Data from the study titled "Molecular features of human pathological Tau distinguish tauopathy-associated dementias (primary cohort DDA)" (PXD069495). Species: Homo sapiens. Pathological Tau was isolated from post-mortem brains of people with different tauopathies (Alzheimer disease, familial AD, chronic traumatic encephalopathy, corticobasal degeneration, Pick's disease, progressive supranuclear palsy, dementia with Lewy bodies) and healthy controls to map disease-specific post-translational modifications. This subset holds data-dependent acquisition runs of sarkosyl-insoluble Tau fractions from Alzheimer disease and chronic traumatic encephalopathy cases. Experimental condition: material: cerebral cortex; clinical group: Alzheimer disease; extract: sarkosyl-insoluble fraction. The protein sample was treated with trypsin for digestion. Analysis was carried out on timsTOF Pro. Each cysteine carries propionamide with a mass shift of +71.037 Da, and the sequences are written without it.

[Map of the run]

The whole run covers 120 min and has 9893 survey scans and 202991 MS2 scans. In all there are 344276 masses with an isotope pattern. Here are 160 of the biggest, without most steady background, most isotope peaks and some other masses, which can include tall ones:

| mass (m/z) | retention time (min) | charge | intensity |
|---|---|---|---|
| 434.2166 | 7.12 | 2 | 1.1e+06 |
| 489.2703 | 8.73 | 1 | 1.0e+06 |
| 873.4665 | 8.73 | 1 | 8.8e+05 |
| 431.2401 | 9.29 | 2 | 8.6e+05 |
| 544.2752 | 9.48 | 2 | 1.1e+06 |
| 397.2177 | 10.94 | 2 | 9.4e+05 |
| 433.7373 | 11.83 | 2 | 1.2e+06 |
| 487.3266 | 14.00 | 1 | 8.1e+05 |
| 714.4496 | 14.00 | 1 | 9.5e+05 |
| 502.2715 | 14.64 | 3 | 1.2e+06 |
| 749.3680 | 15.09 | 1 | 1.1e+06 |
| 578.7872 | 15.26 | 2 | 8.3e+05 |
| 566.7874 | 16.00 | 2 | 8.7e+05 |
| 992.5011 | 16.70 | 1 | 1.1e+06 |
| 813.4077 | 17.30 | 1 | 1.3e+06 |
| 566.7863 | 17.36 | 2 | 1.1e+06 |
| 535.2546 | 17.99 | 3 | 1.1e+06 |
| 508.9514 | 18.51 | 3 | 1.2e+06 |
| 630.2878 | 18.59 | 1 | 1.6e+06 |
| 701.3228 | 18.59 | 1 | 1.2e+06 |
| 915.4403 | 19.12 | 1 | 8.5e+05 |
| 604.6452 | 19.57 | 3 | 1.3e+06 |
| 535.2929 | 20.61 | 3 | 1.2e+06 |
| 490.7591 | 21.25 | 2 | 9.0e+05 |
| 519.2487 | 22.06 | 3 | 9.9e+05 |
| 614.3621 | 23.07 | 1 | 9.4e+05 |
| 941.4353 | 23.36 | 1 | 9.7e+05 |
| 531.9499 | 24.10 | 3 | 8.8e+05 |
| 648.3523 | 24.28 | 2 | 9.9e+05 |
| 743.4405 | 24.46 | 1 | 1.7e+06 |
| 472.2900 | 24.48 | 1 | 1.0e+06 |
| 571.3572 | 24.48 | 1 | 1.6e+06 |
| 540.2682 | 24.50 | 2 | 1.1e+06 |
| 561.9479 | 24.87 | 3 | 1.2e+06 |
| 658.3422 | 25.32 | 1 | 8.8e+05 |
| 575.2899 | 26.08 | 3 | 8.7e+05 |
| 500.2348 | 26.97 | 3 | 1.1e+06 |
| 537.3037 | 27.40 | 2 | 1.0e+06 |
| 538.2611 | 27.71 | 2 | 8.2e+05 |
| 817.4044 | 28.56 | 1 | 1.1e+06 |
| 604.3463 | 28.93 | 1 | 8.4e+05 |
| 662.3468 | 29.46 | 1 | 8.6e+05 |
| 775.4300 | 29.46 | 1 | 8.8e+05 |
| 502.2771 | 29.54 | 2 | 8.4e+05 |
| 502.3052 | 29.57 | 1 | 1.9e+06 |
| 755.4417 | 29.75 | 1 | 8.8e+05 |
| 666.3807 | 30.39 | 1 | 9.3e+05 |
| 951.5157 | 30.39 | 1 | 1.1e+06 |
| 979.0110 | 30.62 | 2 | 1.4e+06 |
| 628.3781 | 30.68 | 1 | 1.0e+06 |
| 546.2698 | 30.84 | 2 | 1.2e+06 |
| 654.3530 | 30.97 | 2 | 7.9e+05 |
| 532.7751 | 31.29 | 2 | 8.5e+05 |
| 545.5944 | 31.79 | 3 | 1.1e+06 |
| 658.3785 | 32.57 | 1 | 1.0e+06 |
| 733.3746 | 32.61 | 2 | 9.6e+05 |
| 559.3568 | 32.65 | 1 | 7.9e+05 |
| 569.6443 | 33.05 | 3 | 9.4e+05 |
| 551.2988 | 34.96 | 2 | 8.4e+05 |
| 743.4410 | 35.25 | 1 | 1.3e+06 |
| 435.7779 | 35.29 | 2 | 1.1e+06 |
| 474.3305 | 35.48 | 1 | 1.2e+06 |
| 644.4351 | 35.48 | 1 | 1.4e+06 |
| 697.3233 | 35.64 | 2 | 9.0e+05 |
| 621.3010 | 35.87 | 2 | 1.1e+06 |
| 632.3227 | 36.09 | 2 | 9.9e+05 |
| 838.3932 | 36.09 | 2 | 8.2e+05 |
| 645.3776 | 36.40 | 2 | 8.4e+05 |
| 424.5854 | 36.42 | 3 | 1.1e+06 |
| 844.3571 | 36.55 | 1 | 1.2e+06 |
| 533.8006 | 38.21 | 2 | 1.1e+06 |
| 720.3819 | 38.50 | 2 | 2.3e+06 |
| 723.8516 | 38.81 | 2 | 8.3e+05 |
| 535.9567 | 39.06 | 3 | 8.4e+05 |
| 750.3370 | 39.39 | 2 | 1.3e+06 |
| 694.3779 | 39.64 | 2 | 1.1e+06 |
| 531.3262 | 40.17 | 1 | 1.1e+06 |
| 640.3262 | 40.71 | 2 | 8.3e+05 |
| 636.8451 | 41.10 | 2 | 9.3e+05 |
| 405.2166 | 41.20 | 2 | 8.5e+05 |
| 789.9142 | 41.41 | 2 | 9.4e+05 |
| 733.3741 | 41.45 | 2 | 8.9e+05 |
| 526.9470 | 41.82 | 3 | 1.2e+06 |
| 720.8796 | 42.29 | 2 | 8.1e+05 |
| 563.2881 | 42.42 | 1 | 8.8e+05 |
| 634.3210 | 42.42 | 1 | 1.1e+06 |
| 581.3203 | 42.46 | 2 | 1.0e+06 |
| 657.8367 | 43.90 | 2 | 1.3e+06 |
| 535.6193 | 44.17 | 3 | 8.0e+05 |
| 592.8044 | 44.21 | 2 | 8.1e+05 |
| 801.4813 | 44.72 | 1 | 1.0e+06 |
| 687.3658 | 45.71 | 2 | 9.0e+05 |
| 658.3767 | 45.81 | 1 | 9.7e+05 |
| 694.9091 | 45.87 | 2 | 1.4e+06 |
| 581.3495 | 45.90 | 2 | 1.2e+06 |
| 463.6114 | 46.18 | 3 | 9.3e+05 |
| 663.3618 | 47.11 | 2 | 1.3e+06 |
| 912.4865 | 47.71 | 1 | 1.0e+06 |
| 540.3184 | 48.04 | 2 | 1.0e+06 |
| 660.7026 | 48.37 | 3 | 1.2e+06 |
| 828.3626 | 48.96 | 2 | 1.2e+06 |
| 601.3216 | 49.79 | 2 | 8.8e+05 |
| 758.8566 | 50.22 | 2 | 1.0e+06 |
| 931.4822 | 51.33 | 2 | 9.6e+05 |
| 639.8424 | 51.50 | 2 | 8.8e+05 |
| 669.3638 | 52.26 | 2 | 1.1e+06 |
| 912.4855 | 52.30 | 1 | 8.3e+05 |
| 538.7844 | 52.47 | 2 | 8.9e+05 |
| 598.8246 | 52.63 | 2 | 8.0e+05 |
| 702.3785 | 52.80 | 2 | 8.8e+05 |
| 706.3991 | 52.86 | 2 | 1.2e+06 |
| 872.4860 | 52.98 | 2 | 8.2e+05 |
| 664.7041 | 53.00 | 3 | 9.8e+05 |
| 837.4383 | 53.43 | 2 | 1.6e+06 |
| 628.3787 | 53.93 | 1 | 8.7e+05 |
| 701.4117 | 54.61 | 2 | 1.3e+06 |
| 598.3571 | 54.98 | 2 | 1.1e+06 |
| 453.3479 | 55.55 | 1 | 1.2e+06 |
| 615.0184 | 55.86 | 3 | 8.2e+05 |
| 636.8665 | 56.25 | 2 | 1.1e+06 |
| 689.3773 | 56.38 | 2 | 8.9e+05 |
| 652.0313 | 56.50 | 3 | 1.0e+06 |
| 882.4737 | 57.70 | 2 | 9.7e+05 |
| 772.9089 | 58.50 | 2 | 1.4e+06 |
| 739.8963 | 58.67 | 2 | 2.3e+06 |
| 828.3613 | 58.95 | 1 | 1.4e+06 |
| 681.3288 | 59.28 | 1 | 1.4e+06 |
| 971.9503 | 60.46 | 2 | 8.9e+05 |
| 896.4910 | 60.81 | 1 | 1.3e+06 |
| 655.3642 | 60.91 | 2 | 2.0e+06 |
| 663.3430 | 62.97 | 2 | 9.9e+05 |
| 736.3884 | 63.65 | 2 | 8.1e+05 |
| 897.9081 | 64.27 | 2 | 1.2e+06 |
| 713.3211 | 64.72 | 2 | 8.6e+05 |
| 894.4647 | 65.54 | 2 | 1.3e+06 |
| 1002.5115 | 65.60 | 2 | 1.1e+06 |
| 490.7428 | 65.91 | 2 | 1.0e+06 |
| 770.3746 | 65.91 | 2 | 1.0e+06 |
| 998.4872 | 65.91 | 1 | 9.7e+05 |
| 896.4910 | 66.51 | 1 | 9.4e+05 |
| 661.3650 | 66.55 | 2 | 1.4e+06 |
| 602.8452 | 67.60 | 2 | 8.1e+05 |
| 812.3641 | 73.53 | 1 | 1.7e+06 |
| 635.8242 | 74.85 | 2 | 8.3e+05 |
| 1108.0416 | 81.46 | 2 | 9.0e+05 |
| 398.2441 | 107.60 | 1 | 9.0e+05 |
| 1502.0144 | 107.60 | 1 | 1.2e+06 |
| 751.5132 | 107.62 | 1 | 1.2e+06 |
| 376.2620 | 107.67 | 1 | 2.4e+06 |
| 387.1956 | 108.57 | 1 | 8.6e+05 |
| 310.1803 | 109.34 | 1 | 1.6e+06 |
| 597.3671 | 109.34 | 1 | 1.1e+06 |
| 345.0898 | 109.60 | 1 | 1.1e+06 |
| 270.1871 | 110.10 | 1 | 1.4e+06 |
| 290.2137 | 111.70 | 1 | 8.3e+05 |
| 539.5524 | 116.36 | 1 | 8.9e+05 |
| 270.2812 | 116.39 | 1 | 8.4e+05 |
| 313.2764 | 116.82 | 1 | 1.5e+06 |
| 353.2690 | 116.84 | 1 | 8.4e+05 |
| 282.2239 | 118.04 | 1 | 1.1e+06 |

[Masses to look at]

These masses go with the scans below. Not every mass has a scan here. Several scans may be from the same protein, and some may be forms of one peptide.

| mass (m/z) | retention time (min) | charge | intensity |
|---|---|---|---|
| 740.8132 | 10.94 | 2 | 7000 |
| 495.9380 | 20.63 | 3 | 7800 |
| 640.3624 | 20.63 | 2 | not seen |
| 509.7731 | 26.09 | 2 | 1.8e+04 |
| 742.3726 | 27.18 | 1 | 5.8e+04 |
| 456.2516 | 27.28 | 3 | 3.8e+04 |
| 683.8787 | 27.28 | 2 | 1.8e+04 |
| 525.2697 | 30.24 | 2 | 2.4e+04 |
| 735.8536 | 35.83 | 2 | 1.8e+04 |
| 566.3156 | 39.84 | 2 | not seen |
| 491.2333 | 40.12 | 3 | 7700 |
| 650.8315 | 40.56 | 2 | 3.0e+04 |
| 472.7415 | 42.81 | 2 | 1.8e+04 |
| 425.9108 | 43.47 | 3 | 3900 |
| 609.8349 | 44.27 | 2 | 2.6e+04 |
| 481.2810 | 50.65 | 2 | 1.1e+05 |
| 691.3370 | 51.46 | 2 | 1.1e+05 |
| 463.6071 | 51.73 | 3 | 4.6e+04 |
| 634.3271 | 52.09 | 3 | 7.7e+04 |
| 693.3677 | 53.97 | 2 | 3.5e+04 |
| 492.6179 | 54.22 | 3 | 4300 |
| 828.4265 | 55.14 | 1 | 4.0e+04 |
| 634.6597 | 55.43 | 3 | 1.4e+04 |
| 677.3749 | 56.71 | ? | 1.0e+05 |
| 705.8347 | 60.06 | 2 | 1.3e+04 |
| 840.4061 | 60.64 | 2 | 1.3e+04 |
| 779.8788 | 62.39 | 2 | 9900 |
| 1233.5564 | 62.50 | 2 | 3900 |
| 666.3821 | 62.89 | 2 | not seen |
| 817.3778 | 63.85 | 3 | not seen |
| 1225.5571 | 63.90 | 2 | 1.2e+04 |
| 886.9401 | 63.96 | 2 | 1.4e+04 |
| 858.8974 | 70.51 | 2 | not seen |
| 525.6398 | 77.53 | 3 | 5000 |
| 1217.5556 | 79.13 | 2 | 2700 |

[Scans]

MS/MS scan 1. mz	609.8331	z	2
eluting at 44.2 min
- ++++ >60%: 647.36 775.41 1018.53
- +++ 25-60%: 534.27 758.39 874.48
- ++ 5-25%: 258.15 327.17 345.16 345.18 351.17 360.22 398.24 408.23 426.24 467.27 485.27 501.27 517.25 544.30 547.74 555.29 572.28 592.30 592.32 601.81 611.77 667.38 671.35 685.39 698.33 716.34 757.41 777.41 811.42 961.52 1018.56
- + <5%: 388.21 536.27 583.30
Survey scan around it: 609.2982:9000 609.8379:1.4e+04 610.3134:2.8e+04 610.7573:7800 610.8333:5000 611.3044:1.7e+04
ID: SLGSVQLCGVGK (secure, 99%)
Assignments: 360.22 = y4 | 534.27 = y5 | 647.36 = y6 | 775.41 = y7 | 388.21 = y7++ | 874.48 = y8 | 961.52 = y9 | 1018.53 = y10 | 258.15 = b3 | 345.18 = b4 | 685.39 = b7 | 517.25 = y5-NH3 | 758.39 = y7-NH3 | 501.27 = y10-NH3++ | 327.17 = b4-H2O | 426.24 = b5-H2O | 667.38 = b7-H2O | 345.16 = internal LCG

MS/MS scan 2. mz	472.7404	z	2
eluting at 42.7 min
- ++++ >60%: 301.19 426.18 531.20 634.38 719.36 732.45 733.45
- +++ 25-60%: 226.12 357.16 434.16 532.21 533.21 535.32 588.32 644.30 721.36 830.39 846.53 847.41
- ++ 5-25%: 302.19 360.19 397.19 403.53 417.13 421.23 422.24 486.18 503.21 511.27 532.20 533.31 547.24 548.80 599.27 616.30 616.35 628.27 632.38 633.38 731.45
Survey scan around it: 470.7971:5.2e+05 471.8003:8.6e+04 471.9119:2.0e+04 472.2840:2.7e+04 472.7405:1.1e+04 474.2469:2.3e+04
ID: PQMCIPGK (secure, 98%)
Assignments: 301.19 = y3 | 588.32 = y5 | 719.36 = y6 | 360.19 = y6++ | 847.41 = y7 | 226.12 = b2 | 357.16 = b3 | 531.20 = b4 | 644.30 = b5 | 830.39 = y7-NH3 | 503.21 = a4 | 616.30 = a5 | 434.16 = internal QMC | 547.24 = internal QMCI

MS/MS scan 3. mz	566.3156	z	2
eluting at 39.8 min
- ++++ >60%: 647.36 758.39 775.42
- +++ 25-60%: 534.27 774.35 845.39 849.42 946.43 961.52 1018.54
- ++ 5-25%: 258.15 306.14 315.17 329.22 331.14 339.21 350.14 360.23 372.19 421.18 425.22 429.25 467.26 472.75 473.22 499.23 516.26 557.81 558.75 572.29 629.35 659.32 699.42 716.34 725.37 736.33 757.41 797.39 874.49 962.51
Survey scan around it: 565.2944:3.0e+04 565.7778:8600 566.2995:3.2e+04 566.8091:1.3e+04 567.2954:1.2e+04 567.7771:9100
Against scan 1, this peptide measures about 87.03 Da lighter. The peaks in common include scan 1's y4, y5, y6, y7, y8, y9 and y10. Shifted by that mass: scan 1's b4 to 258.15 (b3 here).
ID: LGSVQLCGVGK (secure, 99%)
Assignments: 360.23 = y4 | 534.27 = y5 | 647.36 = y6 | 775.42 = y7 | 874.49 = y8 | 961.52 = y9 | 1018.54 = y10 | 258.15 = b3 | 758.39 = y7-NH3 | 472.75 = y9-NH3++ | 339.21 = b4-H2O | 467.26 = b5-H2O | 372.19 = internal GSVQ | 473.22 = internal QLCG

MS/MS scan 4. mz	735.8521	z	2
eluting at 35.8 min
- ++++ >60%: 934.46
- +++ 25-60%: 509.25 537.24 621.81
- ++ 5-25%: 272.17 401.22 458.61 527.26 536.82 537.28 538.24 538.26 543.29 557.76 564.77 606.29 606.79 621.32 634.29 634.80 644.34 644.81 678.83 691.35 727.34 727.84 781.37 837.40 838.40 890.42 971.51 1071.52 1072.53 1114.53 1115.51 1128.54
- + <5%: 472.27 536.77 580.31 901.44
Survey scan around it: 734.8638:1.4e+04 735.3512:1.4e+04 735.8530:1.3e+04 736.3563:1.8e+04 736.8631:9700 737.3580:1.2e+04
ID: NDLGHPFCNNLR (secure, 99%)
Assignments: 837.40 = y6 | 934.46 = y7 | 1071.52 = y8 | 1128.54 = y9 | 564.77 = y9++ | 621.32 = y10++ | 678.83 = y11++ | 537.24 = b5 | 634.29 = b6 | 781.37 = b7 | 509.25 = a5 | 727.34 = precursor-NH3++ | 727.84 = precursor-NH3++ M+1 | 838.40 = y6 M+1

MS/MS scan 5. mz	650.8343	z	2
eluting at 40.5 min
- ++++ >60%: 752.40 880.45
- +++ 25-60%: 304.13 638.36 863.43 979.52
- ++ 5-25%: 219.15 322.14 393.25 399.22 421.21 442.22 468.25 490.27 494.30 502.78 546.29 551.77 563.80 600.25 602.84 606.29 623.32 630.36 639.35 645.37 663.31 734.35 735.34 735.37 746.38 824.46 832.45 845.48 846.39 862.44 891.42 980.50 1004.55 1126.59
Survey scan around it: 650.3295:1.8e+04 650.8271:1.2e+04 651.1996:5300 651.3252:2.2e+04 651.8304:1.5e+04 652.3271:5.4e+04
ID: SSFVQNGSTFVK (secure, 99%)
Assignments: 393.25 = y3 | 494.30 = y4 | 638.36 = y6 | 752.40 = y7 | 880.45 = y8 | 979.52 = y9 | 490.27 = y9++ | 1126.59 = y10 | 563.80 = y10++ | 322.14 = b3 | 421.21 = b4 | 663.31 = b6 | 735.37 = y7-NH3 | 862.44 = y8-H2O | 863.43 = y8-NH3 | 304.13 = b3-H2O

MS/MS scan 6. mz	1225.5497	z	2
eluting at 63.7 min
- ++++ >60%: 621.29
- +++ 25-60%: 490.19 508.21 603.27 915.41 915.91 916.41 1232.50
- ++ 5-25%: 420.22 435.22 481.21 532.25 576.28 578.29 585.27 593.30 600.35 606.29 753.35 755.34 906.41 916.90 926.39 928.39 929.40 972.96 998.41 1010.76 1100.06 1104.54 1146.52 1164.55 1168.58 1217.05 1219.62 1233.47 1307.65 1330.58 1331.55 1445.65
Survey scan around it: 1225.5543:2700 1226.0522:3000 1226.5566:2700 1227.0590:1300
ID: SAYDALPSTTIVSM(ox)ACCASGSTR (probable, 90%)
Assignments: 420.22 = y4 | 578.29 = y6 | 926.39 = y8 | 1330.58 = y12 | 915.41 = y17++ | 1146.52 = y21++ | 508.21 = b5 | 621.29 = b6 | 906.41 = b9 | 1219.62 = b12 | 490.19 = b5-H2O | 603.27 = b6-H2O | 1217.05 = precursor-NH3++ | 915.91 = y17++ M+1 | 916.41 = y17++ M+2

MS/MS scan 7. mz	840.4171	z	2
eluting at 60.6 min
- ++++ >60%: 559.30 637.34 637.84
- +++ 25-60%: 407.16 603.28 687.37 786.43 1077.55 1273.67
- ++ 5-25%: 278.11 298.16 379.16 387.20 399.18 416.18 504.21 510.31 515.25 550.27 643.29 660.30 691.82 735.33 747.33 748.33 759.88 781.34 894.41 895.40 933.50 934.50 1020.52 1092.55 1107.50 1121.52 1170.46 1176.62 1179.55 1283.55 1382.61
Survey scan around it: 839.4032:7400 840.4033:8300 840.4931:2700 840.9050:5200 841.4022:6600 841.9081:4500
ID: YGGEPVGSFVQPCLR (secure, 99%)
Assignments: 559.30 = y4 | 687.37 = y5 | 786.43 = y6 | 933.50 = y7 | 1020.52 = y8 | 1077.55 = y9 | 1176.62 = y10 | 1273.67 = y11 | 637.34 = y11++ | 278.11 = b3 | 407.16 = b4 | 504.21 = b5 | 603.28 = b6 | 660.30 = b7 | 747.33 = b8 | 894.41 = b9 | 1121.52 = b11 | 379.16 = a4 | 637.84 = y11++ M+1 | 934.50 = y7 M+1

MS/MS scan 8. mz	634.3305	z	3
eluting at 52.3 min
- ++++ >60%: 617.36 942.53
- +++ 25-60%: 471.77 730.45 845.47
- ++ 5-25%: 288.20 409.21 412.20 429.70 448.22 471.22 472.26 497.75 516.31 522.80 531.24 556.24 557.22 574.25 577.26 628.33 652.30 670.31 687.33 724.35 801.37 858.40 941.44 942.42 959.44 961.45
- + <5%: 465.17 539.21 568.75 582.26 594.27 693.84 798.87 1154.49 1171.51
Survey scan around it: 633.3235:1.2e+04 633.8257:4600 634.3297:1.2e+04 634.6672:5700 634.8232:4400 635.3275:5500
ID: KDENSINGTPDITVEIR (secure, 99%)
Assignments: 288.20 = y2 | 516.31 = y4 | 617.36 = y5 | 730.45 = y6 | 845.47 = y7 | 942.53 = y8 | 471.77 = y8++ | 574.25 = b5 | 687.33 = b6 | 801.37 = b7 | 858.40 = b8 | 429.70 = b8++ | 959.44 = b9 | 1171.51 = b11 | 556.24 = b5-H2O | 557.22 = b5-NH3 | 670.31 = b6-NH3 | 941.44 = b9-H2O | 942.42 = b9-NH3 | 471.22 = b9-H2O++ | 1154.49 = b11-NH3 | 577.26 = b11-H2O++ | 798.87 = b15-NH3++ | 628.33 = precursor-H2O+++

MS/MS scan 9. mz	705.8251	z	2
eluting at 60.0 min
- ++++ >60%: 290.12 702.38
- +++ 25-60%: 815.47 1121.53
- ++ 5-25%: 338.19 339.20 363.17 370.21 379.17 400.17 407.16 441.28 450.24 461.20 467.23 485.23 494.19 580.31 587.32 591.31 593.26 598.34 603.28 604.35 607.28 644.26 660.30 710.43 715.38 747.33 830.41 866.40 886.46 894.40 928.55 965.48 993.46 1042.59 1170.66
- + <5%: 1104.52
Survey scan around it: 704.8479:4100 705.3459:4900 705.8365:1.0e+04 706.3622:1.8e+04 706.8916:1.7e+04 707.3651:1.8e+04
Compared with scan 7, this peptide measures about 269.18 Da lighter. The peaks in common include scan 7's b4, b6, b7, b8, b9 and b11. Shifted by that mass: that scan's y4 to 290.12 (y2 here).
ID: YGGEPVGSFVQPC (secure, 99%)
Assignments: 290.12 = y2 | 407.16 = b4 | 603.28 = b6 | 660.30 = b7 | 747.33 = b8 | 894.40 = b9 | 993.46 = b10 | 1121.53 = b11 | 400.17 = y3-H2O | 866.40 = a9 | 965.48 = a10 | 587.32 = internal PVGSFV

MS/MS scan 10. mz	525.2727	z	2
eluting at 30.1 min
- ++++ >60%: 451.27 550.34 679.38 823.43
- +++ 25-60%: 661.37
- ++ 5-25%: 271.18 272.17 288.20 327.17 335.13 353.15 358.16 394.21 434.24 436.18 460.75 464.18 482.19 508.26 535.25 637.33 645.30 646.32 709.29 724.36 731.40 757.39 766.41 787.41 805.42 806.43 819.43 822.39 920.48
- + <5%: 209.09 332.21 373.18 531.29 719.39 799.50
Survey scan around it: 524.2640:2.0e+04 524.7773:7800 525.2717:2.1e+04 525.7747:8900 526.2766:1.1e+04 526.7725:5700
ID: EPGSEVYLR (secure, 99%)
Assignments: 288.20 = y2 | 451.27 = y3 | 550.34 = y4 | 679.38 = y5 | 766.41 = y6 | 823.43 = y7 | 920.48 = y8 | 271.18 = y2-NH3 | 434.24 = y3-NH3 | 661.37 = y5-H2O | 805.42 = y7-H2O | 209.09 = b2-H2O | 353.15 = b4-H2O | 482.19 = b5-H2O

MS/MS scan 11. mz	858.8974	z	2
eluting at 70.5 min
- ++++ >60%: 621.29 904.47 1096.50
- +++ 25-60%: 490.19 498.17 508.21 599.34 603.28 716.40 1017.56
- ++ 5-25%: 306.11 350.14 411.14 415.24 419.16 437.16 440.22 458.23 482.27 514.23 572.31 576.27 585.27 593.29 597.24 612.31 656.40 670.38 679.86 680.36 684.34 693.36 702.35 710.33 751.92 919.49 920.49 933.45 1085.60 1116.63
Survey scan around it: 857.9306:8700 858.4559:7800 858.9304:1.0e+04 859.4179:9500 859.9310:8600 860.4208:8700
ID: SAYDALPSTTIVSM(ox)AC (probable, 90%)
Assignments: 411.14 = y3 | 498.17 = y4 | 597.24 = y5 | 710.33 = y6 | 1096.50 = y10 | 437.16 = b4 | 508.21 = b5 | 621.29 = b6 | 419.16 = b4-H2O | 490.19 = b5-H2O | 603.28 = b6-H2O | 593.29 = a6 | 306.11 = internal SM(ox)A | 350.14 = internal AYD | 599.34 = internal PSTTIV

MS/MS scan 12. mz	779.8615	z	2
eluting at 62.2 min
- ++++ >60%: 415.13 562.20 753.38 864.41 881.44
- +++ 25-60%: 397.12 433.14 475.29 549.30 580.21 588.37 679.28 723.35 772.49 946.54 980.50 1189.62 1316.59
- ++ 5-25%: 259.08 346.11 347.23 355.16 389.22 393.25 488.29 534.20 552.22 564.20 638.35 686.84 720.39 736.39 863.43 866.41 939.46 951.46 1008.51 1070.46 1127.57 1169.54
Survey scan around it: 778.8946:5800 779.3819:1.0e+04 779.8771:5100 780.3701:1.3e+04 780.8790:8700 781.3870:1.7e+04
Against scan 5, this peptide measures about 258.05 Da heavier. Recurring here: that scan's y3 and y6. Shifted by that mass: scan 5's b3 to 580.21 (b5 here), b4 to 679.28 (b6 here).
ID: (pyro)-QM(ox)SSFVQNGSTFVK (secure, 99%)
Assignments: 393.25 = y3 | 638.35 = y6 | 259.08 = b2 | 346.11 = b3 | 433.14 = b4 | 580.21 = b5 | 679.28 = b6 | 863.43 = y8-NH3 | 415.13 = b4-H2O | 562.20 = b5-H2O

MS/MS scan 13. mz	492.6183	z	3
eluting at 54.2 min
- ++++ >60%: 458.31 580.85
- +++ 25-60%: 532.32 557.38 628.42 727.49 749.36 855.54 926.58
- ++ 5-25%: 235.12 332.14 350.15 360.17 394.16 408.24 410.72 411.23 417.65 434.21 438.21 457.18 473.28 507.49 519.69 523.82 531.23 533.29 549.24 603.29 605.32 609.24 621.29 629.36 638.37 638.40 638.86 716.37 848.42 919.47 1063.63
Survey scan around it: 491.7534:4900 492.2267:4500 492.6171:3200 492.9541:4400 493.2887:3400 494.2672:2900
ID: SLDPHAQVAVGILR (secure, 99%)
Assignments: 458.31 = y4 | 557.38 = y5 | 628.42 = y6 | 727.49 = y7 | 855.54 = y8 | 926.58 = y9 | 1063.63 = y10 | 532.32 = y10++ | 580.85 = y11++ | 638.37 = y12++ | 621.29 = b6 | 749.36 = b7 | 848.42 = b8 | 919.47 = b9 | 523.82 = y10-NH3++ | 629.36 = y12-H2O++ | 603.29 = b6-H2O | 235.12 = internal PH | 434.21 = internal PHAQ | 533.29 = internal PHAQV

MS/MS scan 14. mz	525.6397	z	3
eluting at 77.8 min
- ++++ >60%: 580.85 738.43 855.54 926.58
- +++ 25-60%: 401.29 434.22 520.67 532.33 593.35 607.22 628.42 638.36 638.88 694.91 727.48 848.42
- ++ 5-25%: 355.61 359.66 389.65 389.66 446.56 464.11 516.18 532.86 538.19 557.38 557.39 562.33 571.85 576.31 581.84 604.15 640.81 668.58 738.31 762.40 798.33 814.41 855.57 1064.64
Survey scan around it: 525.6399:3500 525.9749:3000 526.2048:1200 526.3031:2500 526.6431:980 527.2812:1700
Against scan 13, the neutral mass is about 99.06 Da heavier. The peaks in common include that scan's y5, y6, y7, y8, y9, y10++, y11++ and y12++. Shifted by that mass: scan 13's b7 to 848.42 (b8 here).
ID: VSLDPHAQVAVGILR (secure, 99%)
Assignments: 401.29 = y3 | 557.38 = y5 | 628.42 = y6 | 727.48 = y7 | 855.54 = y8 | 926.58 = y9 | 532.33 = y10++ | 580.85 = y11++ | 638.36 = y12++ | 694.91 = y13++ | 738.43 = y14++ | 848.42 = b8 | 434.22 = internal PHAQ

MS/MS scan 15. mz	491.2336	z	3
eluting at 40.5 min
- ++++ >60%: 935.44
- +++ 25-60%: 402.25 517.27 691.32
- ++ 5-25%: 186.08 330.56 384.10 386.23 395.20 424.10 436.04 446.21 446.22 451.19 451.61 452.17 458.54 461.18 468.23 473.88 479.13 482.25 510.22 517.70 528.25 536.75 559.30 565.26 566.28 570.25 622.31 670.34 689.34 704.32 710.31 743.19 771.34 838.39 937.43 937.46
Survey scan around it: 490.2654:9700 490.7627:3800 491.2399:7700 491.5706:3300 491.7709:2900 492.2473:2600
Against scan 4, the neutral mass is about 0.99 Da heavier. Moved by the same mass, divided by the ion's charge: that scan's y6 to 838.39, y7 to 935.44, y9++ to 565.26.
ID: NDLGHPFCN(deam)NLR (secure, 98%)
Assignments: 402.25 = y3 | 517.27 = y4 | 691.32 = y5 | 838.39 = y6 | 935.44 = y7 | 536.75 = y8++ | 565.26 = y9++

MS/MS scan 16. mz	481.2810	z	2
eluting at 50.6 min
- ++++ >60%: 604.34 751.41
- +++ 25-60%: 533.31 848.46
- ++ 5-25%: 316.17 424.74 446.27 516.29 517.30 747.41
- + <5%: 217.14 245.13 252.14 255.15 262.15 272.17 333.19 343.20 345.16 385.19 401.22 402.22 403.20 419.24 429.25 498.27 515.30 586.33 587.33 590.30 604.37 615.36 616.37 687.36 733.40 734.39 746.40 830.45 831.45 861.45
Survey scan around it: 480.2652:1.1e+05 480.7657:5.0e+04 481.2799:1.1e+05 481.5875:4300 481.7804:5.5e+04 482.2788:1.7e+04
ID: IPFASLASR (secure, 99%)
Assignments: 262.15 = y2 | 333.19 = y3 | 446.27 = y4 | 533.31 = y5 | 604.34 = y6 | 751.41 = y7 | 848.46 = y8 | 424.74 = y8++ | 429.25 = b4 | 316.17 = y3-NH3 | 515.30 = y5-H2O | 586.33 = y6-H2O | 733.40 = y7-H2O | 734.39 = y7-NH3 | 830.45 = y8-H2O | 831.45 = y8-NH3 | 498.27 = b5-H2O | 245.13 = internal PF | 343.20 = internal ASLA

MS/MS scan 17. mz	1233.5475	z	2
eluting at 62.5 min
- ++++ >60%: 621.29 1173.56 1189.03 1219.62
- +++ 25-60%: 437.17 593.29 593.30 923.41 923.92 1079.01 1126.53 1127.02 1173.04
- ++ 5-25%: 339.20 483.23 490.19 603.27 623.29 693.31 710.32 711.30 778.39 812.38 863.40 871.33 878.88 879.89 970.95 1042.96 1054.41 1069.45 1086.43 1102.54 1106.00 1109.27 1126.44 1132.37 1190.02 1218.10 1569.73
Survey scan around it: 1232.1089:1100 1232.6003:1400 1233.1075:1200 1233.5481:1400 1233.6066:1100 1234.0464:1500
ID: SAYDALPSTTIVSM(diox)ACCASGSTR (uncertain, 40%); alternatively other (uncertain, 60%)
Assignments: 923.41 = y17++ | 1190.02 = y22++ | 437.17 = b4 | 621.29 = b6 | 1219.62 = b12 | 970.95 = y18-H2O++ | 490.19 = b5-H2O | 603.27 = b6-H2O | 1102.54 = b11-H2O | 593.29 = a6

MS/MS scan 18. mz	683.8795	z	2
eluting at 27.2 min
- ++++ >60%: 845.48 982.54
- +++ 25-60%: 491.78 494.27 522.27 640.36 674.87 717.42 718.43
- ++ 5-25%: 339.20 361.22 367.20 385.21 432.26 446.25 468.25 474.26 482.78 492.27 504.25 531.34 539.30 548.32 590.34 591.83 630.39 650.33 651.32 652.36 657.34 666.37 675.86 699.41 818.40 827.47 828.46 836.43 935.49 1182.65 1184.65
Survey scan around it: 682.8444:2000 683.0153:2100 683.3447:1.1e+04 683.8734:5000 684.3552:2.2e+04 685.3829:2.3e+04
ID: SPSIHQSVVAVSR (secure, 99%)
Assignments: 361.22 = y3 | 432.26 = y4 | 630.39 = y6 | 717.42 = y7 | 845.48 = y8 | 982.54 = y9 | 491.78 = y9++ | 548.32 = y10++ | 1182.65 = y11 | 591.83 = y11++ | 640.36 = y12++ | 385.21 = b4 | 522.27 = b5 | 650.33 = b6 | 836.43 = b8 | 935.49 = b9 | 468.25 = b9++ | 699.41 = y7-H2O | 827.47 = y8-H2O | 828.46 = y8-NH3 | 482.78 = y9-H2O++ | 367.20 = b4-H2O | 504.25 = b5-H2O | 818.40 = b8-H2O | 494.27 = a5 | 674.87 = precursor-H2O++

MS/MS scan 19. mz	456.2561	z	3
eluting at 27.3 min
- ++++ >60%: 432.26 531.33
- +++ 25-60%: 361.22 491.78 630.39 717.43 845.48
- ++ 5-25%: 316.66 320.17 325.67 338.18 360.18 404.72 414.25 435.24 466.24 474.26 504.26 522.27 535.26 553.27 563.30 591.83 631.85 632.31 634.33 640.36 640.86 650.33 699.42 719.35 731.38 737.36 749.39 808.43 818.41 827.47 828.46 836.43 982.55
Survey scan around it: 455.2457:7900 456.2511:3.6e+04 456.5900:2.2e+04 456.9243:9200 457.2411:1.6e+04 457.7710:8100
Same neutral mass as scan 18, in a different charge state and at about the same time. Recurring here: that scan's y4, y6, y7, y8, y9, y9++, y11++ and y12++.
ID: SPSIHQSVVAVSR (secure, 99%)
Assignments: 361.22 = y3 | 432.26 = y4 | 531.33 = y5 | 630.39 = y6 | 717.43 = y7 | 845.48 = y8 | 982.55 = y9 | 491.78 = y9++ | 591.83 = y11++ | 640.36 = y12++ | 522.27 = b5 | 650.33 = b6 | 325.67 = b6++ | 737.36 = b7 | 836.43 = b8 | 414.25 = y4-H2O | 699.42 = y7-H2O | 827.47 = y8-H2O | 828.46 = y8-NH3 | 631.85 = y12-NH3++ | 504.26 = b5-H2O | 632.31 = b6-H2O | 316.66 = b6-H2O++ | 719.35 = b7-H2O | 360.18 = b7-H2O++ | 818.41 = b8-H2O | 808.43 = a8 | 320.17 = internal SIH-H2O | 338.18 = internal SIH | 435.24 = internal PSIH | 466.24 = internal SIHQ | 563.30 = internal PSIHQ | 640.86 = y12++ M+1

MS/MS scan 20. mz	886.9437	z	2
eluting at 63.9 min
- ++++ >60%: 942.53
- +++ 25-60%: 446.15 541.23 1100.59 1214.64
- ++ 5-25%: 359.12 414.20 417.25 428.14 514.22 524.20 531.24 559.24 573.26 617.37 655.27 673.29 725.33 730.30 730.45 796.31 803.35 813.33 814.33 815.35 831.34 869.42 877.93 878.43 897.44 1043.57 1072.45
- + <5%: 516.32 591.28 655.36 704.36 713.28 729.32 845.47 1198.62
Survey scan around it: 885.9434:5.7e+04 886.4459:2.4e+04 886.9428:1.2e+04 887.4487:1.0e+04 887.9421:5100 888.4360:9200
Relative to scan 8, the neutral mass is about 128.10 Da lighter. The peaks in common include scan 8's y4, y5, y6, y7 and y8. Shifted by that mass: scan 8's b5 to 446.15 (b4 here), b6 to 559.24 (b5 here), b7 to 673.29 (b6 here), b8 to 730.30 (b7 here), b9 to 831.34 (b8 here).
ID: DENSINGTPDITVEIR (secure, 99%)
Assignments: 417.25 = y3 | 516.32 = y4 | 617.37 = y5 | 730.45 = y6 | 845.47 = y7 | 942.53 = y8 | 1043.57 = y9 | 1100.59 = y10 | 1214.64 = y11 | 359.12 = b3 | 446.15 = b4 | 559.24 = b5 | 673.29 = b6 | 730.30 = b7 | 831.34 = b8 | 655.36 = y12-H2O++ | 428.14 = b4-H2O | 541.23 = b5-H2O | 655.27 = b6-H2O | 713.28 = b7-NH3 | 813.33 = b8-H2O | 814.33 = b8-NH3 | 531.24 = a5 | 877.93 = precursor-H2O++ | 878.43 = precursor-NH3++

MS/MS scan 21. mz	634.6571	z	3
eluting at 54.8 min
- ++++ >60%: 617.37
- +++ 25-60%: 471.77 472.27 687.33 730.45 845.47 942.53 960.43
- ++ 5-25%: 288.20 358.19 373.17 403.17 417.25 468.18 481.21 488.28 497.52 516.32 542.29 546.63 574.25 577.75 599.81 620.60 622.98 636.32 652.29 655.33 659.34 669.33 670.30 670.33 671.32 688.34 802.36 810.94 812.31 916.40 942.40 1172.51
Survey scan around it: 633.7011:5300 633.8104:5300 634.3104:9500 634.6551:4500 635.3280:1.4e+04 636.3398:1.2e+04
Against scan 8, the neutral mass is about 0.98 Da heavier. Shared peaks include scan 8's b6, y2, y4, y5, y6, y7, y8 and y8++. Moved by the same mass: scan 8's b7 to 802.36, b9 to 960.43, b11 to 1172.51.
ID: KDENSIN(deam)GTPDITVEIR (secure, 98%)
Assignments: 288.20 = y2 | 417.25 = y3 | 516.32 = y4 | 617.37 = y5 | 730.45 = y6 | 845.47 = y7 | 942.53 = y8 | 471.77 = y8++ | 373.17 = b3 | 574.25 = b5 | 687.33 = b6 | 802.36 = b7 | 960.43 = b9 | 1172.51 = b11 | 542.29 = y10-NH3++ | 599.81 = y11-NH3++ | 669.33 = b6-H2O | 670.30 = b6-NH3 | 577.75 = b11-H2O++ | 659.34 = a6 | 655.33 = internal PDITVE | 472.27 = y8++ M+1

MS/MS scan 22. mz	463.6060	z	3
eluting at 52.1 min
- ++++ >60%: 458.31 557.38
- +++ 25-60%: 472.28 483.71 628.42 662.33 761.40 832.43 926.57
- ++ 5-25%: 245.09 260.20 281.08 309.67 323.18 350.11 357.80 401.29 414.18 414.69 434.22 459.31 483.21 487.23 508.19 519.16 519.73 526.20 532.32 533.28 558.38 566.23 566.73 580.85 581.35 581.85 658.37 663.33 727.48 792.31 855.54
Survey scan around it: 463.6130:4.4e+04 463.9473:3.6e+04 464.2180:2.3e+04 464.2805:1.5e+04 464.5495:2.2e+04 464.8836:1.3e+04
Compared with scan 13, the neutral mass is about 87.04 Da lighter. Shared peaks include that scan's y4, y5, y6, y7, y8, y9, y10++ and y11++. Shifted by that mass: that scan's b7 to 662.33 (b6 here), b8 to 761.40 (b7 here), b9 to 832.43 (b8 here).
ID: LDPHAQVAVGILR (secure, 99%)
Assignments: 401.29 = y3 | 458.31 = y4 | 557.38 = y5 | 628.42 = y6 | 727.48 = y7 | 855.54 = y8 | 926.57 = y9 | 532.32 = y10++ | 580.85 = y11++ | 662.33 = b6 | 761.40 = b7 | 832.43 = b8 | 533.28 = internal PHAQV

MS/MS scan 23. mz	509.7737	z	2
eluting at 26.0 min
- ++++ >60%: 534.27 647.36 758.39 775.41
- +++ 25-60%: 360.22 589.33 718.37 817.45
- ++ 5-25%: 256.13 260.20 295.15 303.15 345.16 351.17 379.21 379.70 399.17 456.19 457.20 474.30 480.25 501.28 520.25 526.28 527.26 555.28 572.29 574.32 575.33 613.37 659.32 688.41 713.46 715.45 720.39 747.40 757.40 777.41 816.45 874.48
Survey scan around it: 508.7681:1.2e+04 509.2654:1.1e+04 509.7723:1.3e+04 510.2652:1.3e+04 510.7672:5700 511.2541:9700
Relative to scan 3, this peptide measures about 113.08 Da lighter. Recurring here: that scan's y4, y5, y6, y7 and y8.
ID: GSVQLCGVGK (secure, 99%)
Assignments: 360.22 = y4 | 534.27 = y5 | 647.36 = y6 | 775.41 = y7 | 874.48 = y8 | 659.32 = b6 | 758.39 = y7-NH3 | 379.70 = y7-NH3++

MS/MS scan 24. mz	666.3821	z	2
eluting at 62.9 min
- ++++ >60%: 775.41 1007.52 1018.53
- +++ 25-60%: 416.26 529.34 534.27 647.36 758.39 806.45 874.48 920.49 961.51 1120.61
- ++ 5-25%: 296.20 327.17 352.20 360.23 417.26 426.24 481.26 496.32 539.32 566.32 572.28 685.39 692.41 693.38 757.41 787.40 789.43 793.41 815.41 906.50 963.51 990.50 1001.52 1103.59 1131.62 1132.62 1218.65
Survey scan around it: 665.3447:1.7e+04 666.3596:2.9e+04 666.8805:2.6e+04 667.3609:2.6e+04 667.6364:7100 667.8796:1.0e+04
Relative to scan 1, the neutral mass is about 113.10 Da heavier. Shared peaks include that scan's y4, y5, y6, y7, y8, y9 and y10.
ID: LSLGSVQLCGVGK (probable, 90%)
Assignments: 360.23 = y4 | 534.27 = y5 | 647.36 = y6 | 775.41 = y7 | 874.48 = y8 | 961.51 = y9 | 481.26 = y9++ | 1018.53 = y10 | 1131.62 = y11 | 566.32 = y11++ | 1218.65 = y12 | 685.39 = b7 | 758.39 = y7-NH3 | 1001.52 = y10-NH3 | 296.20 = b3-H2O | 539.32 = b6-H2O | 1132.62 = y11 M+1

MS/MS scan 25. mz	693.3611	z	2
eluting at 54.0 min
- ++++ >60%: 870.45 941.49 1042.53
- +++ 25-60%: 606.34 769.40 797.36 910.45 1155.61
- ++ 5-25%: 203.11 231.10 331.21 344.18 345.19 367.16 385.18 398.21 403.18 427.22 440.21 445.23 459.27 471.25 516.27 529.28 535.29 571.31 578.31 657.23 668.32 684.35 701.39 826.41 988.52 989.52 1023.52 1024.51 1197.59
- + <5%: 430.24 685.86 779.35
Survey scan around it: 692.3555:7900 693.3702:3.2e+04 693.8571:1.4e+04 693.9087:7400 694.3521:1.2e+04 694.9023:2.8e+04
ID: TEITATYFQGVR (secure, 99%)
Assignments: 331.21 = y3 | 459.27 = y4 | 606.34 = y5 | 769.40 = y6 | 870.45 = y7 | 941.49 = y8 | 471.25 = y8++ | 1042.53 = y9 | 1155.61 = y10 | 578.31 = y10++ | 231.10 = b2 | 344.18 = b3 | 445.23 = b4 | 516.27 = b5 | 1024.51 = y9-H2O | 427.22 = b4-H2O | 203.11 = a2 | 684.35 = precursor-H2O++

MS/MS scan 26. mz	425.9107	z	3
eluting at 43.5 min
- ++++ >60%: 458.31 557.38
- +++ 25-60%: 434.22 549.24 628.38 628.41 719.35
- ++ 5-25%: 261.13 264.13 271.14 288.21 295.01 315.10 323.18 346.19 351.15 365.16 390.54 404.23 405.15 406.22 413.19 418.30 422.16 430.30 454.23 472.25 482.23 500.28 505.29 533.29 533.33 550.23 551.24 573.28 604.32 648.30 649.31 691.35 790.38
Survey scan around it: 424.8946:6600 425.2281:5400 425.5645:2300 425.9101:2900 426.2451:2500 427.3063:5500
Compared with scan 22, the neutral mass is about 113.09 Da lighter. Recurring here: scan 22's y4, y5 and y6. Shifted by that mass: that scan's b6 to 549.24 (b5 here), b7 to 648.30 (b6 here), b8 to 719.35 (b7 here), y3 to 288.21 (y2 here).
ID: DPHAQVAVGILR (probable, 85%); alternatively other (outside chance, 15%)
Assignments: 288.21 = y2 | 458.31 = y4 | 557.38 = y5 | 628.41 = y6 | 549.24 = b5 | 648.30 = b6 | 719.35 = b7 | 691.35 = a7 | 434.22 = internal PHAQ

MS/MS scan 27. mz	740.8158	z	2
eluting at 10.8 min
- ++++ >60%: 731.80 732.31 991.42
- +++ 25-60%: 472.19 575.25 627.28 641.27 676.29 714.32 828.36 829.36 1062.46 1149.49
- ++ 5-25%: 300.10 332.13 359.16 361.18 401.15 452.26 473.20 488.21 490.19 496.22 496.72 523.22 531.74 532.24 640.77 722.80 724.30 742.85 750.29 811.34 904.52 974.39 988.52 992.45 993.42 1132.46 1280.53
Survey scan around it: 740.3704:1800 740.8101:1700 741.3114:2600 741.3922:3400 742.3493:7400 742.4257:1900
ID: EAMSAYNSHEEGR (secure, 99%)
Assignments: 361.18 = y3 | 627.28 = y5 | 714.32 = y6 | 828.36 = y7 | 991.42 = y8 | 496.22 = y8++ | 1062.46 = y9 | 531.74 = y9++ | 1149.49 = y10 | 575.25 = y10++ | 1280.53 = y11 | 640.77 = y11++ | 676.29 = y12++ | 332.13 = b3 | 490.19 = b5 | 473.20 = y4-NH3 | 811.34 = y7-NH3 | 974.39 = y8-NH3 | 523.22 = y9-NH3++ | 1132.46 = y10-NH3 | 401.15 = b4-H2O | 472.19 = b5-H2O | 750.29 = b7-NH3 | 731.80 = precursor-H2O++ | 732.31 = precursor-NH3++ | 532.24 = y9++ M+1 | 641.27 = y11++ M+1

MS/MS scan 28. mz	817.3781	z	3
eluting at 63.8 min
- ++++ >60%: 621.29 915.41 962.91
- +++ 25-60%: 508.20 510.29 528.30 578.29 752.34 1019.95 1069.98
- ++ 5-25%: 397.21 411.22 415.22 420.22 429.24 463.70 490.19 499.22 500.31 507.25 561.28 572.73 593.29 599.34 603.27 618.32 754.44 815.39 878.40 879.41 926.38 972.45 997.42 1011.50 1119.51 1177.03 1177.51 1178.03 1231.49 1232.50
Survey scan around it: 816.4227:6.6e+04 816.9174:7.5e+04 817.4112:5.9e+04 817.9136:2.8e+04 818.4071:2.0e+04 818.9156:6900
The same neutral mass as scan 6, at another charge and at about the same time. Shared peaks include scan 6's b5, b6, y4, y6, y8 and y17++.
ID: SAYDALPSTTIVSM(ox)ACCASGSTR (probable, 90%)
Assignments: 420.22 = y4 | 507.25 = y5 | 578.29 = y6 | 752.34 = y7 | 926.38 = y8 | 463.70 = y8++ | 997.42 = y9 | 499.22 = y9++ | 572.73 = y10++ | 1231.49 = y11 | 915.41 = y17++ | 508.20 = b5 | 621.29 = b6 | 490.19 = b5-H2O | 603.27 = b6-H2O | 593.29 = a6 | 397.21 = internal DALP | 599.34 = internal PSTTIV | 1232.50 = y11 M+1

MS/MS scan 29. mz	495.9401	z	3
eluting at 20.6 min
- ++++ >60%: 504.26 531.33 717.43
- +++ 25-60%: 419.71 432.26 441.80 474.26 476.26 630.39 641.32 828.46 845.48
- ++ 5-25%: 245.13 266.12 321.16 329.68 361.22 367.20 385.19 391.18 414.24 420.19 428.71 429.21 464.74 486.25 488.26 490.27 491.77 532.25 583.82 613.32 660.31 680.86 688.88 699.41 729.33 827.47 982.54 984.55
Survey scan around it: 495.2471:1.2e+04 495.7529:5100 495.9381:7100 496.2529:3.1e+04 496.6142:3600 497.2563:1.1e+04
ID: HS(-h2o)PSIHQSVVAVSR (uncertain, 45%); alternatively HSPS(-h2o)IHQSVVAVSR (uncertain, 45%); alternatively other (outside chance, 10%)
Assignments, taking the likeliest candidate: 361.22 = y3 | 432.26 = y4 | 531.33 = y5 | 630.39 = y6 | 717.43 = y7 | 845.48 = y8 | 982.54 = y9 | 491.77 = y9++ | 391.18 = b4 | 504.26 = b5 | 641.32 = b6 | 321.16 = b6++ | 385.19 = b7++ | 428.71 = b8++ | 245.13 = y2-NH3 | 699.41 = y7-H2O | 827.47 = y8-H2O | 828.46 = y8-NH3 | 486.25 = b5-H2O | 419.71 = b8-H2O++ | 420.19 = b8-NH3++ | 476.26 = a5 | 613.32 = a6 | 490.27 = precursor-NH3+++ | 266.12 = internal HQ | 367.20 = internal S(-h2o)PSI | 414.24 = internal QSVV

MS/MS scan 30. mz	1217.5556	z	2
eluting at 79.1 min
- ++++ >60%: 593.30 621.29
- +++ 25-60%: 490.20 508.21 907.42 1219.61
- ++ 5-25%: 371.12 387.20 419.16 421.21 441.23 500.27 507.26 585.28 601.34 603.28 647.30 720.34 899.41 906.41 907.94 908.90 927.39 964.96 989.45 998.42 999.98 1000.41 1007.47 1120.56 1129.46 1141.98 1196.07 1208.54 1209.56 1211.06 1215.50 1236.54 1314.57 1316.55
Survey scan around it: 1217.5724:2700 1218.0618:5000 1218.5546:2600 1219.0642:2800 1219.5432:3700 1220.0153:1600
Against scan 6, this peptide measures about 15.99 Da lighter. The peaks in common include scan 6's b5, b6, b9 and b12. Shifted by that mass, divided by the ion's charge: scan 6's y12 to 1314.57, y17++ to 907.42.
ID: SAYDALPSTTIVSMACCASGSTR (probable, 90%)
Assignments: 507.26 = y5 | 1215.50 = y11 | 1314.57 = y12 | 907.42 = y17++ | 508.21 = b5 | 621.29 = b6 | 906.41 = b9 | 1007.47 = b10 | 1120.56 = b11 | 1219.61 = b12 | 419.16 = b4-H2O | 490.20 = b5-H2O | 603.28 = b6-H2O | 989.45 = b10-H2O | 593.30 = a6 | 1208.54 = precursor-H2O++

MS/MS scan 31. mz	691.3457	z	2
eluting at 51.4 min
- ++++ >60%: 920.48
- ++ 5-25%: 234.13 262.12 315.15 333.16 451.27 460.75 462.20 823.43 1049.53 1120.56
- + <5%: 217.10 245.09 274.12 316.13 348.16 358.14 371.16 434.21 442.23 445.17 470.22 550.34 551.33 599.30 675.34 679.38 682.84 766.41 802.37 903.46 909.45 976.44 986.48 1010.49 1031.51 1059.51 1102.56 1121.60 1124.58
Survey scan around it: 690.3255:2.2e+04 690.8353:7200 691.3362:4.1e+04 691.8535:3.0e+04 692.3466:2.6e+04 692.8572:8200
Compared with scan 10, this peptide measures about 332.15 Da heavier. The peaks in common include that scan's y3, y4, y5, y6, y7 and y8.
ID: NFAEPGSEVYLR (secure, 99%)
Assignments: 451.27 = y3 | 550.34 = y4 | 679.38 = y5 | 766.41 = y6 | 823.43 = y7 | 920.48 = y8 | 460.75 = y8++ | 1049.53 = y9 | 1120.56 = y10 | 262.12 = b2 | 333.16 = b3 | 462.20 = b4 | 903.46 = y8-NH3 | 1031.51 = y9-H2O | 1102.56 = y10-H2O | 245.09 = b2-NH3 | 315.15 = b3-H2O | 316.13 = b3-NH3 | 445.17 = b4-NH3 | 234.13 = a2 | 682.84 = precursor-NH3++ | 348.16 = internal FAE | 371.16 = internal EPGS | 470.22 = internal PGSEV

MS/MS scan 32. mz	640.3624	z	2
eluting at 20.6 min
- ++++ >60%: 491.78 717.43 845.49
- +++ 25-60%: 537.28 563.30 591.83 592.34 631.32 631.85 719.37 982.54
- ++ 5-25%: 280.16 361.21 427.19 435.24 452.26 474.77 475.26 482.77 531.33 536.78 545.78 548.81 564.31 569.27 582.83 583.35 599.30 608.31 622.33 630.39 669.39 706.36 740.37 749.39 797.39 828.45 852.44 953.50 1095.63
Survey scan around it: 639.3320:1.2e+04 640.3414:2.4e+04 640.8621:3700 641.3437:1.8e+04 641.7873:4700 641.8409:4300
Compared with scan 18, this peptide measures about 87.03 Da lighter. Shared peaks include that scan's y6, y7, y8, y9, y9++ and y11++. Moved by the same mass: that scan's b5 to 435.24 (b4 here), b6 to 563.30 (b5 here), b8 to 749.39 (b7 here), y11 to 1095.63 (y10 here).
ID: PSIHQSVVAVSR (secure, 99%)
Assignments: 531.33 = y5 | 630.39 = y6 | 717.43 = y7 | 845.49 = y8 | 982.54 = y9 | 491.78 = y9++ | 1095.63 = y10 | 591.83 = y11++ | 435.24 = b4 | 563.30 = b5 | 749.39 = b7 | 828.45 = y8-NH3 | 482.77 = y9-H2O++ | 582.83 = y11-H2O++ | 280.16 = b3-H2O | 631.85 = precursor-NH3++

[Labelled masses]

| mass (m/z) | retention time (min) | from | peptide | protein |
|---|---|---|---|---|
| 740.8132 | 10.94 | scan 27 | EAMSAYNSHEEGR | AGL |
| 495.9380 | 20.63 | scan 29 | HS(-h2o)PSIHQSVVAVSR (site uncertain) | AGL |
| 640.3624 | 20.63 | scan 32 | PSIHQSVVAVSR | AGL |
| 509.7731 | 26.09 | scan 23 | GSVQLCGVGK | AGL |
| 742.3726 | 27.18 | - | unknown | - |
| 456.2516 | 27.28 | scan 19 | SPSIHQSVVAVSR | AGL |
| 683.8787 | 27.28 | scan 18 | SPSIHQSVVAVSR | AGL |
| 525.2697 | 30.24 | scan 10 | EPGSEVYLR | AGL |
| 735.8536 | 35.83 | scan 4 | NDLGHPFCNNLR | AGL |
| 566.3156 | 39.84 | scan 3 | LGSVQLCGVGK | AGL |
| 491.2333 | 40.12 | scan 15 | NDLGHPFCN(deam)NLR | AGL |
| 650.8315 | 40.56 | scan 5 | SSFVQNGSTFVK | AGL |
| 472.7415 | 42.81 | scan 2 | PQMCIPGK | AGL |
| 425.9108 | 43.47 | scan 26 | DPHAQVAVGILR | AGL |
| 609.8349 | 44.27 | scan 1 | SLGSVQLCGVGK | AGL |
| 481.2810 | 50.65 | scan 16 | IPFASLASR | AGL |
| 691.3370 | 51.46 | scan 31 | NFAEPGSEVYLR | AGL |
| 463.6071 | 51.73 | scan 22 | LDPHAQVAVGILR | AGL |
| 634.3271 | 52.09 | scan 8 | KDENSINGTPDITVEIR | AGL |
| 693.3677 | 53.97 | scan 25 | TEITATYFQGVR | AGL |
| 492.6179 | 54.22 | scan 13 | SLDPHAQVAVGILR | AGL |
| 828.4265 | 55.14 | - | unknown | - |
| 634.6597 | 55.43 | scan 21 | KDENSIN(deam)GTPDITVEIR | AGL |
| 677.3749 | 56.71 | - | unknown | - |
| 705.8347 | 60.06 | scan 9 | YGGEPVGSFVQPC | AGL |
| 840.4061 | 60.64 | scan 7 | YGGEPVGSFVQPCLR | AGL |
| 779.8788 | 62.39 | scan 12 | (pyro)-QM(ox)SSFVQNGSTFVK | AGL |
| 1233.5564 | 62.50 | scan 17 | SAYDALPSTTIVSM(diox)ACCASGSTR (only a guess) | AGL, if the peptide is right |
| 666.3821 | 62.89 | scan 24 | LSLGSVQLCGVGK | AGL |
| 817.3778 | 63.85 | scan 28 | SAYDALPSTTIVSM(ox)ACCASGSTR | AGL |
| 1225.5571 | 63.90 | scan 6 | SAYDALPSTTIVSM(ox)ACCASGSTR | AGL |
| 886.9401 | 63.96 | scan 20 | DENSINGTPDITVEIR | AGL |
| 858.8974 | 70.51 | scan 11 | SAYDALPSTTIVSM(ox)AC | AGL |
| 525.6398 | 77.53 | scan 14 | VSLDPHAQVAVGILR | AGL |
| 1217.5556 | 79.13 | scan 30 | SAYDALPSTTIVSMACCASGSTR | AGL |

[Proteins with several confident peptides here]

- Scans 1, 2, 3, 4, 5, 6, 7, 8, 9, 10, 11, 12, 13, 14, 15, 16, 18, 19, 20, 21, 22, 23, 24, 25, 26, 27, 28, 29, 30, 31 and 32: 26 peptides of Glycogen debranching enzyme (AGL, P35573). These scans cover residues 470-481, 513-524, 579-591, 596-610, 636-658, 735-748, 764-771, 791-807, 850-864, 890-898, 950-961, 1025-1038 and 1040-1052 of its 1532 residues. Scan 17 may belong here too.